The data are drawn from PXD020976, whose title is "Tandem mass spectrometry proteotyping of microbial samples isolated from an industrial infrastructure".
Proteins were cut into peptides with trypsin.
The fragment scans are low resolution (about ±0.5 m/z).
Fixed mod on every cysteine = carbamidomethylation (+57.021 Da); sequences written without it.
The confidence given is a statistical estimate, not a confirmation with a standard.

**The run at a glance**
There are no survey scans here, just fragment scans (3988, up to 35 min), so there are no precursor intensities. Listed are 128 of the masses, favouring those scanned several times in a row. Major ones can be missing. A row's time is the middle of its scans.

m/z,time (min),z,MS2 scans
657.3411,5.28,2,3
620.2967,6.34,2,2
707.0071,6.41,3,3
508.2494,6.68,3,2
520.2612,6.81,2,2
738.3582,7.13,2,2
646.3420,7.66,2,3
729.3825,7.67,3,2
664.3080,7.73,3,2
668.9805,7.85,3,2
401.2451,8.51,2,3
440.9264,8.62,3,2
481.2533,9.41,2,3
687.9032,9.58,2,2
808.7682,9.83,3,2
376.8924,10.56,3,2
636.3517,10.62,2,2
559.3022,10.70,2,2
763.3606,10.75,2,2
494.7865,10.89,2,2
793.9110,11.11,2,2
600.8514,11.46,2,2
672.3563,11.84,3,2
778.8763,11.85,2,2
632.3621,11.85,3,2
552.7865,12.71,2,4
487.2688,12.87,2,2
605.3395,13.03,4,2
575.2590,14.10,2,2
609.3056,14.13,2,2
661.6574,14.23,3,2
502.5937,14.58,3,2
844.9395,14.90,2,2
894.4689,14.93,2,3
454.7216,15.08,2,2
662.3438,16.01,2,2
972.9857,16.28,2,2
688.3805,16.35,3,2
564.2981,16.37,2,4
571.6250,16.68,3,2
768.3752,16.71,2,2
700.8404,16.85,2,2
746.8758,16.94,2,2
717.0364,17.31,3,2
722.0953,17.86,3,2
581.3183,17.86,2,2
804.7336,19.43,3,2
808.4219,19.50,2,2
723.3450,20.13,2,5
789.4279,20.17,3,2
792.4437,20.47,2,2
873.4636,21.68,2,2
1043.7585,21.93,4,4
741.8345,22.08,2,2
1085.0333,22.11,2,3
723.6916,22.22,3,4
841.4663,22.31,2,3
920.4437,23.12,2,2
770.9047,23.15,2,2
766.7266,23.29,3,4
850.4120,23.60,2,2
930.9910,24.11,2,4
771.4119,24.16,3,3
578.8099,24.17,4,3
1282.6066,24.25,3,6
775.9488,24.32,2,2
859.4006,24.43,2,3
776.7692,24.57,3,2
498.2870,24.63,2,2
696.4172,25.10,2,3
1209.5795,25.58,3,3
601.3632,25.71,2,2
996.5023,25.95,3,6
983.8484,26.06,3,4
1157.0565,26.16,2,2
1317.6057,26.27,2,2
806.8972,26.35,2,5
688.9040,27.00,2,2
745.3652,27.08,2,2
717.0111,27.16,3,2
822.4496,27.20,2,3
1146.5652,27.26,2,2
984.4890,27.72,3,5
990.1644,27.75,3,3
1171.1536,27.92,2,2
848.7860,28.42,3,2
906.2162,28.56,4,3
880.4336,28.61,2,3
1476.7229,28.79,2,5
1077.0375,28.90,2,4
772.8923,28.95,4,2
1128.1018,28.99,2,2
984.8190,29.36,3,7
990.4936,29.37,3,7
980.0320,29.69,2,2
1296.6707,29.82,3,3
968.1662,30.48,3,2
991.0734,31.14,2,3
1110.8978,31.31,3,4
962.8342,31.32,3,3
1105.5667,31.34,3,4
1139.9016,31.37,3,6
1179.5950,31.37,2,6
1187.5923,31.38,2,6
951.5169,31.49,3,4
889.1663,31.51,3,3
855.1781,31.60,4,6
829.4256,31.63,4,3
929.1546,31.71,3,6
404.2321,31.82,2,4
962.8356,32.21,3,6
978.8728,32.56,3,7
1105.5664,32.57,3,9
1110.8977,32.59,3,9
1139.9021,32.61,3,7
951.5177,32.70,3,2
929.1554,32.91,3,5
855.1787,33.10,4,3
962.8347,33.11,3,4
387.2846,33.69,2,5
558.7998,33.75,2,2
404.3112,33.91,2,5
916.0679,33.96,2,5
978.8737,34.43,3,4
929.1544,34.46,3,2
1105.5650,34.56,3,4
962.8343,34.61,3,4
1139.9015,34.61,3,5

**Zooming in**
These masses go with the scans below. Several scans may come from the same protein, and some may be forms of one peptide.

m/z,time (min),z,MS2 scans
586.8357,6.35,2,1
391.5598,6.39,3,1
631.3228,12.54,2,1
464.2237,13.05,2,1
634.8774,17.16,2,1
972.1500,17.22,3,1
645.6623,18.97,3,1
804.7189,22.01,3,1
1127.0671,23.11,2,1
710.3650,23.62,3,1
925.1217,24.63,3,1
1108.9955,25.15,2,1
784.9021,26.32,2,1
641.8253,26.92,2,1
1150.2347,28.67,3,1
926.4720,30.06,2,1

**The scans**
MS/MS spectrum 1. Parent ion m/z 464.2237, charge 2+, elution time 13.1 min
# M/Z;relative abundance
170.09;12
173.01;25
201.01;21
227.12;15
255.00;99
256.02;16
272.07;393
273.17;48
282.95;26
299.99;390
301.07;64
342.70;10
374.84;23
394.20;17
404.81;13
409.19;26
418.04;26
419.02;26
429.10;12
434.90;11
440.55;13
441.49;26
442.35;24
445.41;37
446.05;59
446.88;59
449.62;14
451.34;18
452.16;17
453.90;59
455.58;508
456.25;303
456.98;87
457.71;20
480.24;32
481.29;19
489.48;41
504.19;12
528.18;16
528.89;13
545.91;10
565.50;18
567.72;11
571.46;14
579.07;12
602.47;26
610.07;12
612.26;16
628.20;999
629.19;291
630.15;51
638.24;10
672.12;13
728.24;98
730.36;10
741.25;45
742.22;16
Candidate sequences:
1) WIYACSK (70%)
Protein: Bifunctional UDP-4-keto-pentose/UDP-xylose synthase (GJQ57_15445, A0A7X2HQ18, Ralstonia pickettii), if the peptide is right
Peak identities:
y5+: 628.20
y6+: 741.25
b2+: 299.99
a2+: 272.07
y5+ isotope: 629.19
y6+ isotope: 742.22

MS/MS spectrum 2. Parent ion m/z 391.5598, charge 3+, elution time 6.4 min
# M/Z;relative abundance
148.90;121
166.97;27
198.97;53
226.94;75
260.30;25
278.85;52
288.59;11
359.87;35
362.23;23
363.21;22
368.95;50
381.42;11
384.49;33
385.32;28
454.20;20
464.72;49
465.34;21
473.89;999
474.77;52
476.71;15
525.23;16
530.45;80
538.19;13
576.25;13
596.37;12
Candidate sequences:
1) IIANKDGVASGK (90%)
Protein: Bifunctional UDP-4-keto-pentose/UDP-xylose synthase (GJQ57_15445, A0A7X2HQ18, Ralstonia pickettii)
Peak identities:
y4+: 362.23
y10++: 473.89
y11++: 530.45

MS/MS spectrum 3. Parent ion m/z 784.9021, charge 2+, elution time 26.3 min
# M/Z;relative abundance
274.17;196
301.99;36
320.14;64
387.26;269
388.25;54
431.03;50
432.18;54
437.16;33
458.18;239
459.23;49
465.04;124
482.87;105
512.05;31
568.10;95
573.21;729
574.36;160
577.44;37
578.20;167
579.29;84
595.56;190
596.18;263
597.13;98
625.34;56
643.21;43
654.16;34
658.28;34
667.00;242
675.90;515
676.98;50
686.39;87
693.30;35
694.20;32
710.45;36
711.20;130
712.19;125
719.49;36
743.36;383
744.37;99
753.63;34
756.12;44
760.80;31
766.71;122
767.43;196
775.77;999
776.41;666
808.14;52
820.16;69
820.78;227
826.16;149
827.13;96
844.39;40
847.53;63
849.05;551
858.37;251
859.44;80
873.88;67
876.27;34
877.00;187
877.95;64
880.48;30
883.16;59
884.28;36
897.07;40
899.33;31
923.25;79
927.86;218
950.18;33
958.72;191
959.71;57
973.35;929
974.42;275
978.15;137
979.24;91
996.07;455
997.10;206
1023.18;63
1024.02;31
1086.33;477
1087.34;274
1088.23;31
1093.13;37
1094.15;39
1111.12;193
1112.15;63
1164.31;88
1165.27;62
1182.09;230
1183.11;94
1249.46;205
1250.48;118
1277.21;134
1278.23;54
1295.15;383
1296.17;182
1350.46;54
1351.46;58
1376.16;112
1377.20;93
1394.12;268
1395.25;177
Candidate sequences:
1) AFTYIDDGIDALVR (99%)
Protein: Bifunctional UDP-4-keto-pentose/UDP-xylose synthase (GJQ57_15445, A0A7X2HQ18, Ralstonia pickettii)
Peak identities:
y2+: 274.17
y3+: 387.26
y4+: 458.18
y5+: 573.21
y6+: 686.39
y7+: 743.36
y8+: 858.37
y9+: 973.35
y10+: 1086.33
y11+: 1249.46
y11++: 625.34
y12+: 1350.46
y12++: 675.90
b3+: 320.14
b4+: 482.87
b5+: 596.18
b6+: 711.20
b7+: 826.16
b8+: 883.16
b9+: 996.07
b3-H2O+: 301.99
b4-H2O+: 465.04
b5-H2O+: 578.20
b6-H2O+: 693.30
b7-H2O+: 808.14
b11-H2O+: 1164.31
a5+: 568.10
parent-H2O++: 775.77
y3+ isotope: 388.25
y4+ isotope: 459.23
y5+ isotope: 574.36
b5-H2O+ isotope: 579.29
b5+ isotope: 597.13
y7+ isotope: 744.37
b7+ isotope: 827.13
y8+ isotope: 859.44
b8+ isotope: 884.28
y9+ isotope: 974.42
b9+ isotope: 997.10
y10+ isotope: 1087.34
b11-H2O+ isotope: 1165.27
y11+ isotope: 1250.48

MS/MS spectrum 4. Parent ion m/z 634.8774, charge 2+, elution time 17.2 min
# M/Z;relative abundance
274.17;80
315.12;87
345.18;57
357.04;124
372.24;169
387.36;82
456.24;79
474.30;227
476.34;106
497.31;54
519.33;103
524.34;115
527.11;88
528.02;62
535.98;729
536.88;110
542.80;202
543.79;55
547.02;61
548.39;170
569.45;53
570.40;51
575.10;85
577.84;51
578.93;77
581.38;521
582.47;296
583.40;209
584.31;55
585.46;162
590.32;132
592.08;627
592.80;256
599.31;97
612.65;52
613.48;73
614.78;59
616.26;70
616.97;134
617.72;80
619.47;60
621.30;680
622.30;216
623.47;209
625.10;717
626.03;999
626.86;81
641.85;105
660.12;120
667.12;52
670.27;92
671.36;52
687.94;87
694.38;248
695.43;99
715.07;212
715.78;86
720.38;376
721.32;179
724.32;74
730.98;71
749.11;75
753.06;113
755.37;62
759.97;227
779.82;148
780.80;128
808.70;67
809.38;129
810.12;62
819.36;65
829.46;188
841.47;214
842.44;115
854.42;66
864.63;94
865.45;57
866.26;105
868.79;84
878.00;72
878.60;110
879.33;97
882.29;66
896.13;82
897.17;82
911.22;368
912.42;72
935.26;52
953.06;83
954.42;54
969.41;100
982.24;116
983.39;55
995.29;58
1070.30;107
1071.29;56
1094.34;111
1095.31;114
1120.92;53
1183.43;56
Candidate sequences:
1) VVTQFLGHIVR (99%)
Protein: Bifunctional UDP-4-keto-pentose/UDP-xylose synthase (GJQ57_15445, A0A7X2HQ18, Ralstonia pickettii)
Peak identities:
y2+: 274.17
y3+: 387.36
y4+: 524.34
y5+: 581.38
y6+: 694.38
y7+: 841.47
y8+: 969.41
y9++: 535.98
y10++: 585.46
b5+: 575.10
b8+: 882.29
b6-H2O+: 670.27
a8+: 854.42
parent-H2O++: 626.03
y6+ isotope: 695.43
y7+ isotope: 842.44

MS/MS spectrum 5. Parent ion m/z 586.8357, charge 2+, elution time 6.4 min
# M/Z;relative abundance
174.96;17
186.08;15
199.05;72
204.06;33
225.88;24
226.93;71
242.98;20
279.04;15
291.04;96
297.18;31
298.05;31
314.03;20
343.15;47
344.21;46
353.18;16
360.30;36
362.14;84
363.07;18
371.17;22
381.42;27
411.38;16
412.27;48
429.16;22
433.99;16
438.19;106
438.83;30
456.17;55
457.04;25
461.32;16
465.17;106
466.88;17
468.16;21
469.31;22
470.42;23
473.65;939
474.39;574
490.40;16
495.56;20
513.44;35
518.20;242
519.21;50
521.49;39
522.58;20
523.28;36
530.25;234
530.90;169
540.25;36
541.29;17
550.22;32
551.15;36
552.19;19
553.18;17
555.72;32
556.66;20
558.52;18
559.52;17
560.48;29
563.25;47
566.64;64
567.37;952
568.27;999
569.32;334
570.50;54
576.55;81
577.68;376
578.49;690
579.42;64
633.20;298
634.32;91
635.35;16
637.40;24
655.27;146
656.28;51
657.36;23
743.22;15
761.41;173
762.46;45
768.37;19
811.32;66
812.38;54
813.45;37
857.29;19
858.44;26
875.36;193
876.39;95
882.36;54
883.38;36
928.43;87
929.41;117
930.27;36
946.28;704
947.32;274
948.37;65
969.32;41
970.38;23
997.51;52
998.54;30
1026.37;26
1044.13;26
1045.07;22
Same neutral mass as scan 2, in a different charge state and at about the same time. Recurring here: that scan's y4+, y10++ and y11++.
Candidate sequences:
1) IIANKDGVASGK (99%)
Protein: Bifunctional UDP-4-keto-pentose/UDP-xylose synthase (GJQ57_15445, A0A7X2HQ18, Ralstonia pickettii)
Peak identities:
y2+: 204.06
y3+: 291.04
y4+: 362.14
y6+: 518.20
y7+: 633.20
y8+: 761.41
y9+: 875.36
y9++: 438.19
y10+: 946.28
y10++: 473.65
y11++: 530.25
b3+: 298.05
b4+: 412.27
b5+: 540.25
b6+: 655.27
b8+: 811.32
b9+: 882.36
b11+: 1026.37
y9-NH3+: 858.44
y10-H2O+: 928.43
y10-NH3+: 929.41
b5-NH3+: 523.28
a2+: 199.05
parent-H2O++: 577.68
y4+ isotope: 363.07
y6+ isotope: 519.21
b5+ isotope: 541.29
y7+ isotope: 634.32
b6+ isotope: 656.28
y8+ isotope: 762.46
y9+ isotope: 876.39
b9+ isotope: 883.38
y10-NH3+ isotope: 930.27
y10+ isotope: 947.32

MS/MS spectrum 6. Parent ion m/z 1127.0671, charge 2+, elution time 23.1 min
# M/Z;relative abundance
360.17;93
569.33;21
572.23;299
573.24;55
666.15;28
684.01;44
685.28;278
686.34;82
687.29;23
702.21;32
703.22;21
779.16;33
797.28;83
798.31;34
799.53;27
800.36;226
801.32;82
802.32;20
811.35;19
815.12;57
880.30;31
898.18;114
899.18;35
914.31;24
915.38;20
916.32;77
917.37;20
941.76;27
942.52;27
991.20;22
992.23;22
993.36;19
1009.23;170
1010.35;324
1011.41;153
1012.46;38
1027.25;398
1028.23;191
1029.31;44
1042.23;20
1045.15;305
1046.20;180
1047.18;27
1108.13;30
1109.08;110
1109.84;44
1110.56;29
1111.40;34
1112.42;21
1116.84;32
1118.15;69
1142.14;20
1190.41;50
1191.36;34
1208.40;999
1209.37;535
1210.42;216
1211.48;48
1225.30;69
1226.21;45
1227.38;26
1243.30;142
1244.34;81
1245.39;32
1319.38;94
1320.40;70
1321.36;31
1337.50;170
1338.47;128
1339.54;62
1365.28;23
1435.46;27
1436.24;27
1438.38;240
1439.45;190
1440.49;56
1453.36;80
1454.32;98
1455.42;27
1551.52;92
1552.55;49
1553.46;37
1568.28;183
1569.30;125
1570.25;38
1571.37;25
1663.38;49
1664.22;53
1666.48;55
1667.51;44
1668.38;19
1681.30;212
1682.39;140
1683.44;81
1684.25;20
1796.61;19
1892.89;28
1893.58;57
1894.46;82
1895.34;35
Candidate sequences:
1) LGSLSEDITEPTPIDLPDGQR (99%)
Protein: Glutamate--cysteine ligase (gshA, A0A2N4TVZ4, Ralstonia pickettii)
Peak identities:
y3+: 360.17
y5+: 572.23
y6+: 685.28
y7+: 800.36
y9+: 1010.35
y10+: 1111.40
y11+: 1208.40
y12+: 1337.50
y13+: 1438.38
y14+: 1551.52
y17++: 941.76
b7+: 702.21
b8+: 815.12
b9+: 916.32
b10+: 1045.15
b12+: 1243.30
b14+: 1453.36
b18+: 1893.58
y11-H2O+: 1190.41
y12-H2O+: 1319.38
b7-H2O+: 684.01
b8-H2O+: 797.28
b10-H2O+: 1027.25
b12-H2O+: 1225.30
b14-H2O+: 1435.46
b9-H2O+ or y16++: 898.18
y5+ isotope: 573.24
y6+ isotope: 686.34
b8-H2O+ isotope: 798.31
y7+ isotope: 801.32
b9+ isotope: 917.37
y9+ isotope: 1011.41
b10-H2O+ isotope: 1028.23
b10+ isotope: 1046.20
y10+ isotope: 1112.42
y11+ isotope: 1209.37
b12-H2O+ isotope: 1226.21
b12+ isotope: 1244.34
y12+ isotope: 1338.47
y13+ isotope: 1439.45
y14+ isotope: 1552.55
b18+ isotope: 1894.46

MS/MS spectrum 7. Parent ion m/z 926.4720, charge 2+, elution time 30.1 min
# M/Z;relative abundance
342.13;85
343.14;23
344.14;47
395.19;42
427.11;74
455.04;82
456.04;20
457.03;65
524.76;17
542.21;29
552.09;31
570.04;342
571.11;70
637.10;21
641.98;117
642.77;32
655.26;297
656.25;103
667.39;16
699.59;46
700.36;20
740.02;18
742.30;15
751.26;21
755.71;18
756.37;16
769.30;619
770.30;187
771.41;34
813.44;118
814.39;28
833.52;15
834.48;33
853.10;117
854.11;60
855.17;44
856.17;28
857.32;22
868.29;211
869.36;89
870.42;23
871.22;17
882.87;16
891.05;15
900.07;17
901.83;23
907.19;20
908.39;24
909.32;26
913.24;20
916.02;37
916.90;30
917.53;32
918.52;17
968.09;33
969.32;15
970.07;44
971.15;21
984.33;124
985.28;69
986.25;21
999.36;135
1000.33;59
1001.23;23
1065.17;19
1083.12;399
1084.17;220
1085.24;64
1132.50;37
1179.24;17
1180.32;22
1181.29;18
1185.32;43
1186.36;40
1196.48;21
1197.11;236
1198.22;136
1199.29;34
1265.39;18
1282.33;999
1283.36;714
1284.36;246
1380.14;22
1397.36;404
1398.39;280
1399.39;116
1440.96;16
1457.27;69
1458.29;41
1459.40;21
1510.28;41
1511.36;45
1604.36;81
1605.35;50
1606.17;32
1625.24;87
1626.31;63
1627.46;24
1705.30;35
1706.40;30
Candidate sequences:
1) LIDIDPWMVNPYFTK (99%)
Protein: Glutamate--cysteine ligase (gshA, A0A2N4TVZ4, Ralstonia pickettii)
Peak identities:
y3+: 395.19
y5+: 655.26
y6+: 769.30
y7+: 868.29
y8+: 999.36
y9+: 1185.32
y10+: 1282.33
y10++: 641.98
y11+: 1397.36
y13++: 813.44
b3+: 342.13
b4+: 455.04
b5+: 570.04
b7+: 853.10
b8+: 984.33
b9+: 1083.12
b10+: 1197.11
b13+: 1604.36
y5-H2O+: 637.10
y6-H2O+: 751.26
b5-H2O+: 552.09
b10-NH3+: 1180.32
a4+: 427.11
a5+: 542.21
b4+ isotope: 456.04
b5+ isotope: 571.11
y5+ isotope: 656.25
y6+ isotope: 770.30
b7+ isotope: 854.11
y7+ isotope: 869.36
b8+ isotope: 985.28
y8+ isotope: 1000.33
b9+ isotope: 1084.17
b10-NH3+ isotope: 1181.29
y9+ isotope: 1186.36
b10+ isotope: 1198.22
y10+ isotope: 1283.36
y11+ isotope: 1398.39
b13+ isotope: 1605.35

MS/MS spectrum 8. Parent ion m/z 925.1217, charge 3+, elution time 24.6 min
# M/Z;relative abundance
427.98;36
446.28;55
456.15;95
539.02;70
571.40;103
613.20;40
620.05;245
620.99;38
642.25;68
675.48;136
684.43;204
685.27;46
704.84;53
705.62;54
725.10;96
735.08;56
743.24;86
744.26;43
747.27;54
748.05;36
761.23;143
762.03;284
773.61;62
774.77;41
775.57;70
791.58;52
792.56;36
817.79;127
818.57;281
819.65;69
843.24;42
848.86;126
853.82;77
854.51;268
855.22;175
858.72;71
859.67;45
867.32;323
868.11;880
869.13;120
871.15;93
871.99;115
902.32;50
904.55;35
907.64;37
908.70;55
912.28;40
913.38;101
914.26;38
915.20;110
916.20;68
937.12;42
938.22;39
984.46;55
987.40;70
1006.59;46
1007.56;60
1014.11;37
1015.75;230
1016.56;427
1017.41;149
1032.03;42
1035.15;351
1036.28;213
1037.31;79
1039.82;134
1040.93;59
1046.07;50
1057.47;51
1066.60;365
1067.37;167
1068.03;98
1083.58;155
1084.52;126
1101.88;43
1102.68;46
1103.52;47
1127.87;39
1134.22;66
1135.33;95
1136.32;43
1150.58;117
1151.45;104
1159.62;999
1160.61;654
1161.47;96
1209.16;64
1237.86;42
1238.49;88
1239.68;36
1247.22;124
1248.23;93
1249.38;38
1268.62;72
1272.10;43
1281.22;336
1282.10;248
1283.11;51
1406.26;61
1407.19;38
Candidate sequences:
1) LVSGVWTGTMCLTEPHCGTDLGILR (99%)
Protein: 3-methylmercaptopropionyl-CoA dehydrogenase (C0Q88_04470, A0A2N4TWA8, Ralstonia pickettii)
Peak identities:
y5+: 571.40
y11+: 1238.49
y11++: 620.05
y12++: 684.43
y13++: 735.08
y14++: 791.58
y16++: 937.12
y19++: 1066.60
y20++: 1159.62
y21++: 1209.16
y23++: 1281.22
y23+++: 854.51
b5+: 456.15
b6+: 642.25
b7+: 743.24
y12-H2O++: 675.48
b7+ isotope: 744.26
y11+ isotope: 1239.68

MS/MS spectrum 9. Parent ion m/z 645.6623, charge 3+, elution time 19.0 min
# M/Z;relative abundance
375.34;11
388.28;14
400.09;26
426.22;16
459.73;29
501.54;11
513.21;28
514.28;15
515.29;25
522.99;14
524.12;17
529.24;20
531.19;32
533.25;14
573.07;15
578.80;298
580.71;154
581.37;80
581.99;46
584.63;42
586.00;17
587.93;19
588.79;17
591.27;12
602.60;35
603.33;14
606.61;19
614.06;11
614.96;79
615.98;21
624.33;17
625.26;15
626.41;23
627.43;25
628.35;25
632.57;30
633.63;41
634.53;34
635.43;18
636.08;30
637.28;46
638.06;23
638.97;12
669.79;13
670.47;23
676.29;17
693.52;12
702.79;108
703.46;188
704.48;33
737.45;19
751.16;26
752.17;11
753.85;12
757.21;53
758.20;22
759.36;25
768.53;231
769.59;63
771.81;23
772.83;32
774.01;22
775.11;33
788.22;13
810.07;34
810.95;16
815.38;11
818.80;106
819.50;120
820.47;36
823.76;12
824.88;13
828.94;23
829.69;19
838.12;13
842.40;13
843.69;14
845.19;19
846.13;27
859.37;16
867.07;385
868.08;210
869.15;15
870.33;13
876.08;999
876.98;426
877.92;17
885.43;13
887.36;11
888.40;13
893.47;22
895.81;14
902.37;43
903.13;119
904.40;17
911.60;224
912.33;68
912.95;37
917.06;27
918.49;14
Candidate sequences:
1) IANTMEDLGWKPTTVMK (99%)
Protein: Bifunctional UDP-4-keto-pentose/UDP-xylose synthase (GJQ57_15445, A0A7X2HQ18, Ralstonia pickettii)
Peak identities:
y10++: 580.71
y12++: 702.79
y13++: 768.53
y14++: 818.80
y15++: 876.08
y16++: 911.60
b4+: 400.09
b5+: 531.19
y15-H2O++: 867.07

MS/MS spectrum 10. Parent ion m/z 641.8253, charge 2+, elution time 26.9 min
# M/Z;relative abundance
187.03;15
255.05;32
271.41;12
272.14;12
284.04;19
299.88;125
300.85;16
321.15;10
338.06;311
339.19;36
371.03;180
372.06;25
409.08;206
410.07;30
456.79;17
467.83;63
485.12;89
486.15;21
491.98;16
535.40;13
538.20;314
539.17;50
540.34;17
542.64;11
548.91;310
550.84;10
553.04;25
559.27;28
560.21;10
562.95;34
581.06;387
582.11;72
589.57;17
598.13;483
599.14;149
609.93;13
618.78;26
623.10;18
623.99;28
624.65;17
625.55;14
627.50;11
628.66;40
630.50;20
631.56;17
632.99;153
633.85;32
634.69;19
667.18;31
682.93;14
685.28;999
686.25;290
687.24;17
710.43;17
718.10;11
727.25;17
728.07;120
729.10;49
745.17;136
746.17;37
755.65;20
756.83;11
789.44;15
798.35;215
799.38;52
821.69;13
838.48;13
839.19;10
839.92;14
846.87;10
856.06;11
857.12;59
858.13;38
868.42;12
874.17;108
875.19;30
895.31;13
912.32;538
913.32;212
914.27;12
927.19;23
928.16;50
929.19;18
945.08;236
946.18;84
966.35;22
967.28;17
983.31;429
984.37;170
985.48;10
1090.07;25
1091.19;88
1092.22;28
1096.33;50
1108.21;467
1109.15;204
Candidate sequences:
1) DALANIFEAYR (99%)
Protein: Bifunctional UDP-4-keto-pentose/UDP-xylose synthase (GJQ57_15445, A0A7X2HQ18, Ralstonia pickettii)
Peak identities:
y2+: 338.06
y3+: 409.08
y4+: 538.20
y5+: 685.28
y6+: 798.35
y7+: 912.32
y8+: 983.31
y9+: 1096.33
y9++: 548.91
b3+: 299.88
b4+: 371.03
b5+: 485.12
b6+: 598.13
b7+: 745.17
b8+: 874.17
b9+: 945.08
b10+: 1108.21
y5-H2O+: 667.18
y8-NH3+: 966.35
b6-NH3+: 581.06
b7-NH3+: 728.07
b8-NH3+: 857.12
b9-H2O+: 927.19
b9-NH3+: 928.16
b10-NH3+: 1091.19
parent-H2O++: 632.99
b4+ isotope: 372.06
y3+ isotope: 410.07
b5+ isotope: 486.15
y4+ isotope: 539.17
b6-NH3+ isotope: 582.11
b6+ isotope: 599.14
y5+ isotope: 686.25
b7-NH3+ isotope: 729.10
b7+ isotope: 746.17
y6+ isotope: 799.38
b8-NH3+ isotope: 858.13
b8+ isotope: 875.19
y7+ isotope: 913.32
b9-NH3+ isotope: 929.19
b9+ isotope: 946.18
y8-NH3+ isotope: 967.28
y8+ isotope: 984.37
b10-NH3+ isotope: 1092.22
b10+ isotope: 1109.15

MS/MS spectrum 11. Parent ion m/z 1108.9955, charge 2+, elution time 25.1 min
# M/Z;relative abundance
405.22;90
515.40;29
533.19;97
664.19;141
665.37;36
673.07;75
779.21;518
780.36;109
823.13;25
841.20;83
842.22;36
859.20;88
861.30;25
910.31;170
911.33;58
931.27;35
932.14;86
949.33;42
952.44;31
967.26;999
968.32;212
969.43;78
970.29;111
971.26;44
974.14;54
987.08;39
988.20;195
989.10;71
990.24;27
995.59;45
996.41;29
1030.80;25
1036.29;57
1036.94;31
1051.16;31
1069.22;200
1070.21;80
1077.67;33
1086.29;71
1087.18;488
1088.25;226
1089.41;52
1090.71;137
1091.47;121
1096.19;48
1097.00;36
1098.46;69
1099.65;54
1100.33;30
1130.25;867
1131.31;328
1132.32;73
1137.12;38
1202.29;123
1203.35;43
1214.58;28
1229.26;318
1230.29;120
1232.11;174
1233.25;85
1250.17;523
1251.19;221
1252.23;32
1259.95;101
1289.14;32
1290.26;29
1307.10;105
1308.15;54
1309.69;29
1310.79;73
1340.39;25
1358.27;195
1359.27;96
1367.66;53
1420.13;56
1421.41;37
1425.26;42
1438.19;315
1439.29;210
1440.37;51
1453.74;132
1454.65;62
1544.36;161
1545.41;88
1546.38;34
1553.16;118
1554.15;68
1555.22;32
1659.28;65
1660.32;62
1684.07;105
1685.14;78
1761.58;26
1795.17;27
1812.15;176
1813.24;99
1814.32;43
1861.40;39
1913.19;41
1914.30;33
Candidate sequences:
1) ILETTDWEVYGMDMQTER (99%)
Protein: Bifunctional UDP-4-keto-pentose/UDP-xylose synthase (GJQ57_15445, A0A7X2HQ18, Ralstonia pickettii)
Peak identities:
y3+: 405.22
y4+: 533.19
y5+: 664.19
y6+: 779.21
y7+: 910.31
y8+: 967.26
y9+: 1130.25
y10+: 1229.26
y11+: 1358.27
y12+: 1544.36
y15+: 1861.40
y15++: 931.27
b6+: 673.07
b7+: 859.20
b8+: 988.20
b9+: 1087.18
b10+: 1250.17
b12+: 1438.19
y11-H2O+: 1340.39
b7-H2O+: 841.20
b8-H2O+: 970.29
b9-H2O+: 1069.22
y5+ isotope: 665.37
y6+ isotope: 780.36
b7-H2O+ isotope: 842.22
y7+ isotope: 911.33
y8+ isotope: 968.32
b8-H2O+ isotope: 971.26
b8+ isotope: 989.10
b9-H2O+ isotope: 1070.21
b9+ isotope: 1088.25
y9+ isotope: 1131.31
y10+ isotope: 1230.29
b10+ isotope: 1251.19
y11+ isotope: 1359.27
b12+ isotope: 1439.29
y12+ isotope: 1545.41

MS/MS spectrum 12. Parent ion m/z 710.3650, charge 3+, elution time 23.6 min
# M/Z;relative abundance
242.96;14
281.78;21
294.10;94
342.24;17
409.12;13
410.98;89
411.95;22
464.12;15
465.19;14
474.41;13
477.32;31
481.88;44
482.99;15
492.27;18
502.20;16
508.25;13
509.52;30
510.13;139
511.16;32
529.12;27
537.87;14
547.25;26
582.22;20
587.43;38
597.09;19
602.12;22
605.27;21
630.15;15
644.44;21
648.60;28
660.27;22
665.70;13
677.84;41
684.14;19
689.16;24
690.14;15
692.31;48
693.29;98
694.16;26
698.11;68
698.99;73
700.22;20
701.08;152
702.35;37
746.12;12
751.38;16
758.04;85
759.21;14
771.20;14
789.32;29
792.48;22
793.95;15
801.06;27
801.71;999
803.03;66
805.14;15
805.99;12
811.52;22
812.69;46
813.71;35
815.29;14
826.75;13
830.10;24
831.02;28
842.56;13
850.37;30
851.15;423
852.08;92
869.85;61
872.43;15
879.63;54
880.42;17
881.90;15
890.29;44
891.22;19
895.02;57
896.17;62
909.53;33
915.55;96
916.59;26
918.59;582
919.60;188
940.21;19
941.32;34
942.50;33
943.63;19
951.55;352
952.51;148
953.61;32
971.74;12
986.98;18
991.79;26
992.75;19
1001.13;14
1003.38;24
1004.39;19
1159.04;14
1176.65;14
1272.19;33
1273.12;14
Candidate sequences:
1) EGLEVSEVIVQEGVHTFEK (98%)
Protein: Glutamate--cysteine ligase (gshA, A0A2N4TVZ4, Ralstonia pickettii)
Peak identities:
y12++: 693.29
y13++: 758.04
y14++: 801.71
y15++: 851.15
y16++: 915.55
b5-H2O+: 510.13
b17-H2O++: 918.59
b5-H2O+ isotope: 511.16

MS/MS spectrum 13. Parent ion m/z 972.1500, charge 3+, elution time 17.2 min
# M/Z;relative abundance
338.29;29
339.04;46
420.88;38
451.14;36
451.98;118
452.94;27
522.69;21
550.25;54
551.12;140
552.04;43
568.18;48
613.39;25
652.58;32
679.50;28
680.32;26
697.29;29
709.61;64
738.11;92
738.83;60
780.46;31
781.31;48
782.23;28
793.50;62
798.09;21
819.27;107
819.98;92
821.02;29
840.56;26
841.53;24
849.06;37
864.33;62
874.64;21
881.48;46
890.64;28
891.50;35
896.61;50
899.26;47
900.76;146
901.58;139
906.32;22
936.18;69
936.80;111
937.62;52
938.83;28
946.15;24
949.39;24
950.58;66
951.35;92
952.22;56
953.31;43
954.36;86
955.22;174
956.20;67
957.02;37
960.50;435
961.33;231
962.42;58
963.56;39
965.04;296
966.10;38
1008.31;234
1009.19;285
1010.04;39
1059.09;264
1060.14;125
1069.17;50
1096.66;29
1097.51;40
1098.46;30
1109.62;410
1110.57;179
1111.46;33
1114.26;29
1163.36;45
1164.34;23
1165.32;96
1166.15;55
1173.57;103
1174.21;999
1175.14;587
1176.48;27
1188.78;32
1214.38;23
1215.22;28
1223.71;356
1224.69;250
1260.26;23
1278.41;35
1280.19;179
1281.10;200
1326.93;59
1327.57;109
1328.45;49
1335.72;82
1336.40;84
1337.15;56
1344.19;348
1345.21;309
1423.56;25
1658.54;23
Candidate sequences:
1) QVQLVETTSGAYYGNGYQDVQNRVPK (99%)
Protein: Bifunctional UDP-4-keto-pentose/UDP-xylose synthase (GJQ57_15445, A0A7X2HQ18, Ralstonia pickettii)
Peak identities:
y5+: 613.39
y7+: 840.56
y13++: 738.11
y14++: 819.27
y15++: 900.76
y16++: 936.80
y17++: 965.04
y18++: 1008.31
y19++: 1059.09
y20++: 1109.62
y21++: 1174.21
y22++: 1223.71
y23++: 1280.19
y24++: 1344.19
b6+: 697.29
b24++: 1336.40
y21-H2O++: 1165.32
b7-H2O+: 780.46
b8-H2O+: 881.48
b11-H2O+: 1096.66
b11-NH3+: 1097.51
b24-H2O++ or b24-NH3++: 1327.57
b11-NH3+ isotope: 1098.46

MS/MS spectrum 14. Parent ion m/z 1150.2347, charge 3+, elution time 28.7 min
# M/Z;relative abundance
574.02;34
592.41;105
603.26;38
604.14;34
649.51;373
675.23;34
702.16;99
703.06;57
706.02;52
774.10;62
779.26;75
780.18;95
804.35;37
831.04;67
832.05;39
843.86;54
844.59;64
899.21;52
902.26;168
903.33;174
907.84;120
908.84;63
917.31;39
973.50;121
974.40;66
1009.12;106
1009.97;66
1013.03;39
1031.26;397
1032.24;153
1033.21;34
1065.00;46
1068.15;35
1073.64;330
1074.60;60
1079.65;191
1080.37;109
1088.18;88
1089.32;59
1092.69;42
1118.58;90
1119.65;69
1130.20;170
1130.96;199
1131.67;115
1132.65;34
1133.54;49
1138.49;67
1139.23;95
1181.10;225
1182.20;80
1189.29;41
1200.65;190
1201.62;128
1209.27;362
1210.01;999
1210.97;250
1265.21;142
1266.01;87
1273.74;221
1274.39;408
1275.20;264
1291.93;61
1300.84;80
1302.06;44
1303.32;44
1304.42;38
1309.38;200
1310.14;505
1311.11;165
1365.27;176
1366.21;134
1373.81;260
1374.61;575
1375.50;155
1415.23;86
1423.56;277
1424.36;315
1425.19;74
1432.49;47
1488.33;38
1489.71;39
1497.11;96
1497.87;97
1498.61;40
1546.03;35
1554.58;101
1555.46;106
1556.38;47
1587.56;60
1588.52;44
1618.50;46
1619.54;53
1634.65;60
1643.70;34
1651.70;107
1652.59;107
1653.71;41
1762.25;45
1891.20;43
Candidate sequences:
1) LVQDFVEAEGTNEAMQEFINPLADIGDKVQK (99%)
Protein: 3-methylmercaptopropionyl-CoA dehydrogenase (C0Q88_04470, A0A2N4TWA8, Ralstonia pickettii)
Peak identities:
y11++: 592.41
y14++: 779.26
y16++: 907.84
y18++: 1009.12
y19++: 1073.64
y20++: 1130.96
y21++: 1181.10
y22++: 1210.01
y24++: 1310.14
y25++: 1374.61
y26++: 1423.56
y27++: 1497.11
y28++: 1554.58
y29++: 1618.50
y29+++: 1079.65
b5+: 603.26
b6+: 702.16
b9+: 1031.26
b10+: 1088.18
b11+: 1189.29
b12+: 1303.32
b13+: 1432.49
b15+: 1634.65
b20++: 1133.54
b29++: 1587.56
b30++: 1651.70
y22-H2O++: 1200.65
y17+++ or y12++: 649.51
y8+ or b8+: 902.26
y9+ or y17++: 973.50
b23-H2O++ or y23-H2O++: 1265.21
b23++ or y23++: 1273.74
b6+ isotope: 703.06
b9+ isotope: 1032.24
b10+ isotope: 1089.32
b12+ isotope: 1304.42

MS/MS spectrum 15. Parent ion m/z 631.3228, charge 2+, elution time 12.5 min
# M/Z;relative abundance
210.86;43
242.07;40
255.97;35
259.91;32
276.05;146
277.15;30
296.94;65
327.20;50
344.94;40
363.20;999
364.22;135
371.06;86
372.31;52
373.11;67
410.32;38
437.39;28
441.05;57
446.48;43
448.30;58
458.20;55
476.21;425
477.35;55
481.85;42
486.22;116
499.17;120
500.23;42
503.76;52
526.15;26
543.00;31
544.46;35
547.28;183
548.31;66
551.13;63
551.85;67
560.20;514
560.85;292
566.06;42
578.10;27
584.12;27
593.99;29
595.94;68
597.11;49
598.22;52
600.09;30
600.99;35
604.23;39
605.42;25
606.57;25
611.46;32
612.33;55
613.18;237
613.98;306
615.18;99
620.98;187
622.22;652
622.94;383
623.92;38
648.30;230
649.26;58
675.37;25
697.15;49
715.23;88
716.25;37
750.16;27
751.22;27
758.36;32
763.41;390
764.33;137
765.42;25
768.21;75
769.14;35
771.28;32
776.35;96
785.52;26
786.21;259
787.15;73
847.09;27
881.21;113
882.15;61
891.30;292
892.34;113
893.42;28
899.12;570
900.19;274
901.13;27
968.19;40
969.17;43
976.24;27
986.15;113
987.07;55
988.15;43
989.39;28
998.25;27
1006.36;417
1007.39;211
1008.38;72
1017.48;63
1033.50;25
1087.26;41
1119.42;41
Candidate sequences:
1) AALDQDTALSTR (99%)
Protein: BON domain-containing protein (C0Q88_15300, A0A2N4TQJ2, Ralstonia pickettii)
Peak identities:
y2+: 276.05
y3+: 363.20
y4+: 476.21
y5+: 547.28
y6+: 648.30
y7+: 763.41
y8+: 891.30
y9+: 1006.36
y10+: 1119.42
y10++: 560.20
b3+: 255.97
b4+: 371.06
b5+: 499.17
b6+: 613.98
b7+: 715.23
b8+: 786.21
b9+: 899.12
b10+: 986.15
y4-H2O+: 458.20
b7-H2O+: 697.15
b8-H2O+: 768.21
b9-H2O+: 881.21
parent-H2O++: 622.22
y3+ isotope: 364.22
y4+ isotope: 477.35
b5+ isotope: 500.23
y5+ isotope: 548.31
y6+ isotope: 649.26
b7+ isotope: 716.25
y7+ isotope: 764.33
b8+ isotope: 787.15
b9-H2O+ isotope: 882.15
y8+ isotope: 892.34
b9+ isotope: 900.19
b10+ isotope: 987.07
y9+ isotope: 1007.39

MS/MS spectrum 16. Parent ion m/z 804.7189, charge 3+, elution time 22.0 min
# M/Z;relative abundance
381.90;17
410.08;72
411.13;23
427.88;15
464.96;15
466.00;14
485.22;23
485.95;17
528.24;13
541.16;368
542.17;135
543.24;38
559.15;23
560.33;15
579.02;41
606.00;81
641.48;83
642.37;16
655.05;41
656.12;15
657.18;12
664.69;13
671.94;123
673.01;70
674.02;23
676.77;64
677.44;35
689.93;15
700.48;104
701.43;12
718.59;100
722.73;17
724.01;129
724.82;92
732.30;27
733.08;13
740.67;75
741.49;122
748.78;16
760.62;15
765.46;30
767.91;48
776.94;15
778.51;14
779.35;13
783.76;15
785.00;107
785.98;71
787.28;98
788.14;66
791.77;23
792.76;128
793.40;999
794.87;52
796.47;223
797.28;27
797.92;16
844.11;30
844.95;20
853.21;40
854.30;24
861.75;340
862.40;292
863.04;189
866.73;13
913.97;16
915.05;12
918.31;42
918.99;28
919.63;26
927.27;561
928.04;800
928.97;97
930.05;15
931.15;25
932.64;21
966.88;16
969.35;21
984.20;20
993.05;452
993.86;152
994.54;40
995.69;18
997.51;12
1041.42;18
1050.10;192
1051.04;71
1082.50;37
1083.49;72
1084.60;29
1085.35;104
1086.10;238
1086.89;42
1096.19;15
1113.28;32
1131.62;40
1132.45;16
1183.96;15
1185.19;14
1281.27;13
Candidate sequences:
1) ELANMMLEQAAQIDEYKDTAK (99%)
Protein: Bifunctional UDP-4-keto-pentose/UDP-xylose synthase (GJQ57_15445, A0A7X2HQ18, Ralstonia pickettii)
Peak identities:
y8+: 969.35
y9+: 1082.50
y10++: 606.00
y11++: 641.48
y12++: 676.77
y15++: 861.75
y16++: 927.27
y17++: 993.05
y18++: 1050.10
y18+++: 700.48
y19++: 1085.35
y19+++: 724.01
b5+: 559.15
b10+: 1131.62
y14-H2O++: 796.47
b5-H2O+: 541.16
b5-H2O+ isotope: 542.17
b10+ isotope: 1132.45

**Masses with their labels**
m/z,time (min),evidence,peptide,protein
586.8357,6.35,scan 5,IIANKDGVASGK,Bifunctional UDP-4-keto-pentose/UDP-xylose synthase (A0A7X2HQ18)
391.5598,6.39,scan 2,IIANKDGVASGK,Bifunctional UDP-4-keto-pentose/UDP-xylose synthase (A0A7X2HQ18)
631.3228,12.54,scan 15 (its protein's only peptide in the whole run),AALDQDTALSTR,BON domain-containing protein (A0A2N4TQJ2) (rests on one peptide)
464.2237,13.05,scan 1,WIYACSK (uncertain),"Bifunctional UDP-4-keto-pentose/UDP-xylose synthase (A0A7X2HQ18), if the peptide is right"
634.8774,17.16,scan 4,VVTQFLGHIVR,Bifunctional UDP-4-keto-pentose/UDP-xylose synthase (A0A7X2HQ18)
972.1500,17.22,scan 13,QVQLVETTSGAYYGNGYQDVQNRVPK,Bifunctional UDP-4-keto-pentose/UDP-xylose synthase (A0A7X2HQ18)
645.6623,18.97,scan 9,IANTMEDLGWKPTTVMK,Bifunctional UDP-4-keto-pentose/UDP-xylose synthase (A0A7X2HQ18)
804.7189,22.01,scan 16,ELANMMLEQAAQIDEYKDTAK,Bifunctional UDP-4-keto-pentose/UDP-xylose synthase (A0A7X2HQ18)
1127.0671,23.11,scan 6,LGSLSEDITEPTPIDLPDGQR,gshA
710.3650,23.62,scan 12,EGLEVSEVIVQEGVHTFEK,gshA
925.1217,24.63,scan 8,LVSGVWTGTMCLTEPHCGTDLGILR,3-methylmercaptopropionyl-CoA dehydrogenase (A0A2N4TWA8)
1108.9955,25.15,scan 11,ILETTDWEVYGMDMQTER,Bifunctional UDP-4-keto-pentose/UDP-xylose synthase (A0A7X2HQ18)
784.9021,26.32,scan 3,AFTYIDDGIDALVR,Bifunctional UDP-4-keto-pentose/UDP-xylose synthase (A0A7X2HQ18)
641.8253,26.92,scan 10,DALANIFEAYR,Bifunctional UDP-4-keto-pentose/UDP-xylose synthase (A0A7X2HQ18)
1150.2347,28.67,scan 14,LVQDFVEAEGTNEAMQEFINPLADIGDKVQK,3-methylmercaptopropionyl-CoA dehydrogenase (A0A2N4TWA8)
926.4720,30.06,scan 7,LIDIDPWMVNPYFTK,gshA

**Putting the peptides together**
- Scans 2, 3, 4, 5, 9, 10, 11, 13 and 16: 8 peptides of Bifunctional UDP-4-keto-pentose/UDP-xylose synthase (GJQ57_15445, A0A7X2HQ18, Ralstonia pickettii). These scans cover residues 21-38, 196-206, 221-246 and 261-335 of its 352 residues. Scan 1 may belong here too.
- Scans 6, 7 and 12: 3 peptides of Glutamate--cysteine ligase (gshA, A0A2N4TVZ4, Ralstonia pickettii). These scans cover residues 129-149, 227-241 and 320-338 of its 431 residues.
- Scans 8 and 14: 2 peptides of 3-methylmercaptopropionyl-CoA dehydrogenase (C0Q88_04470, A0A2N4TWA8, Ralstonia pickettii). These scans cover residues 155-179 and 471-501 of its 595 residues.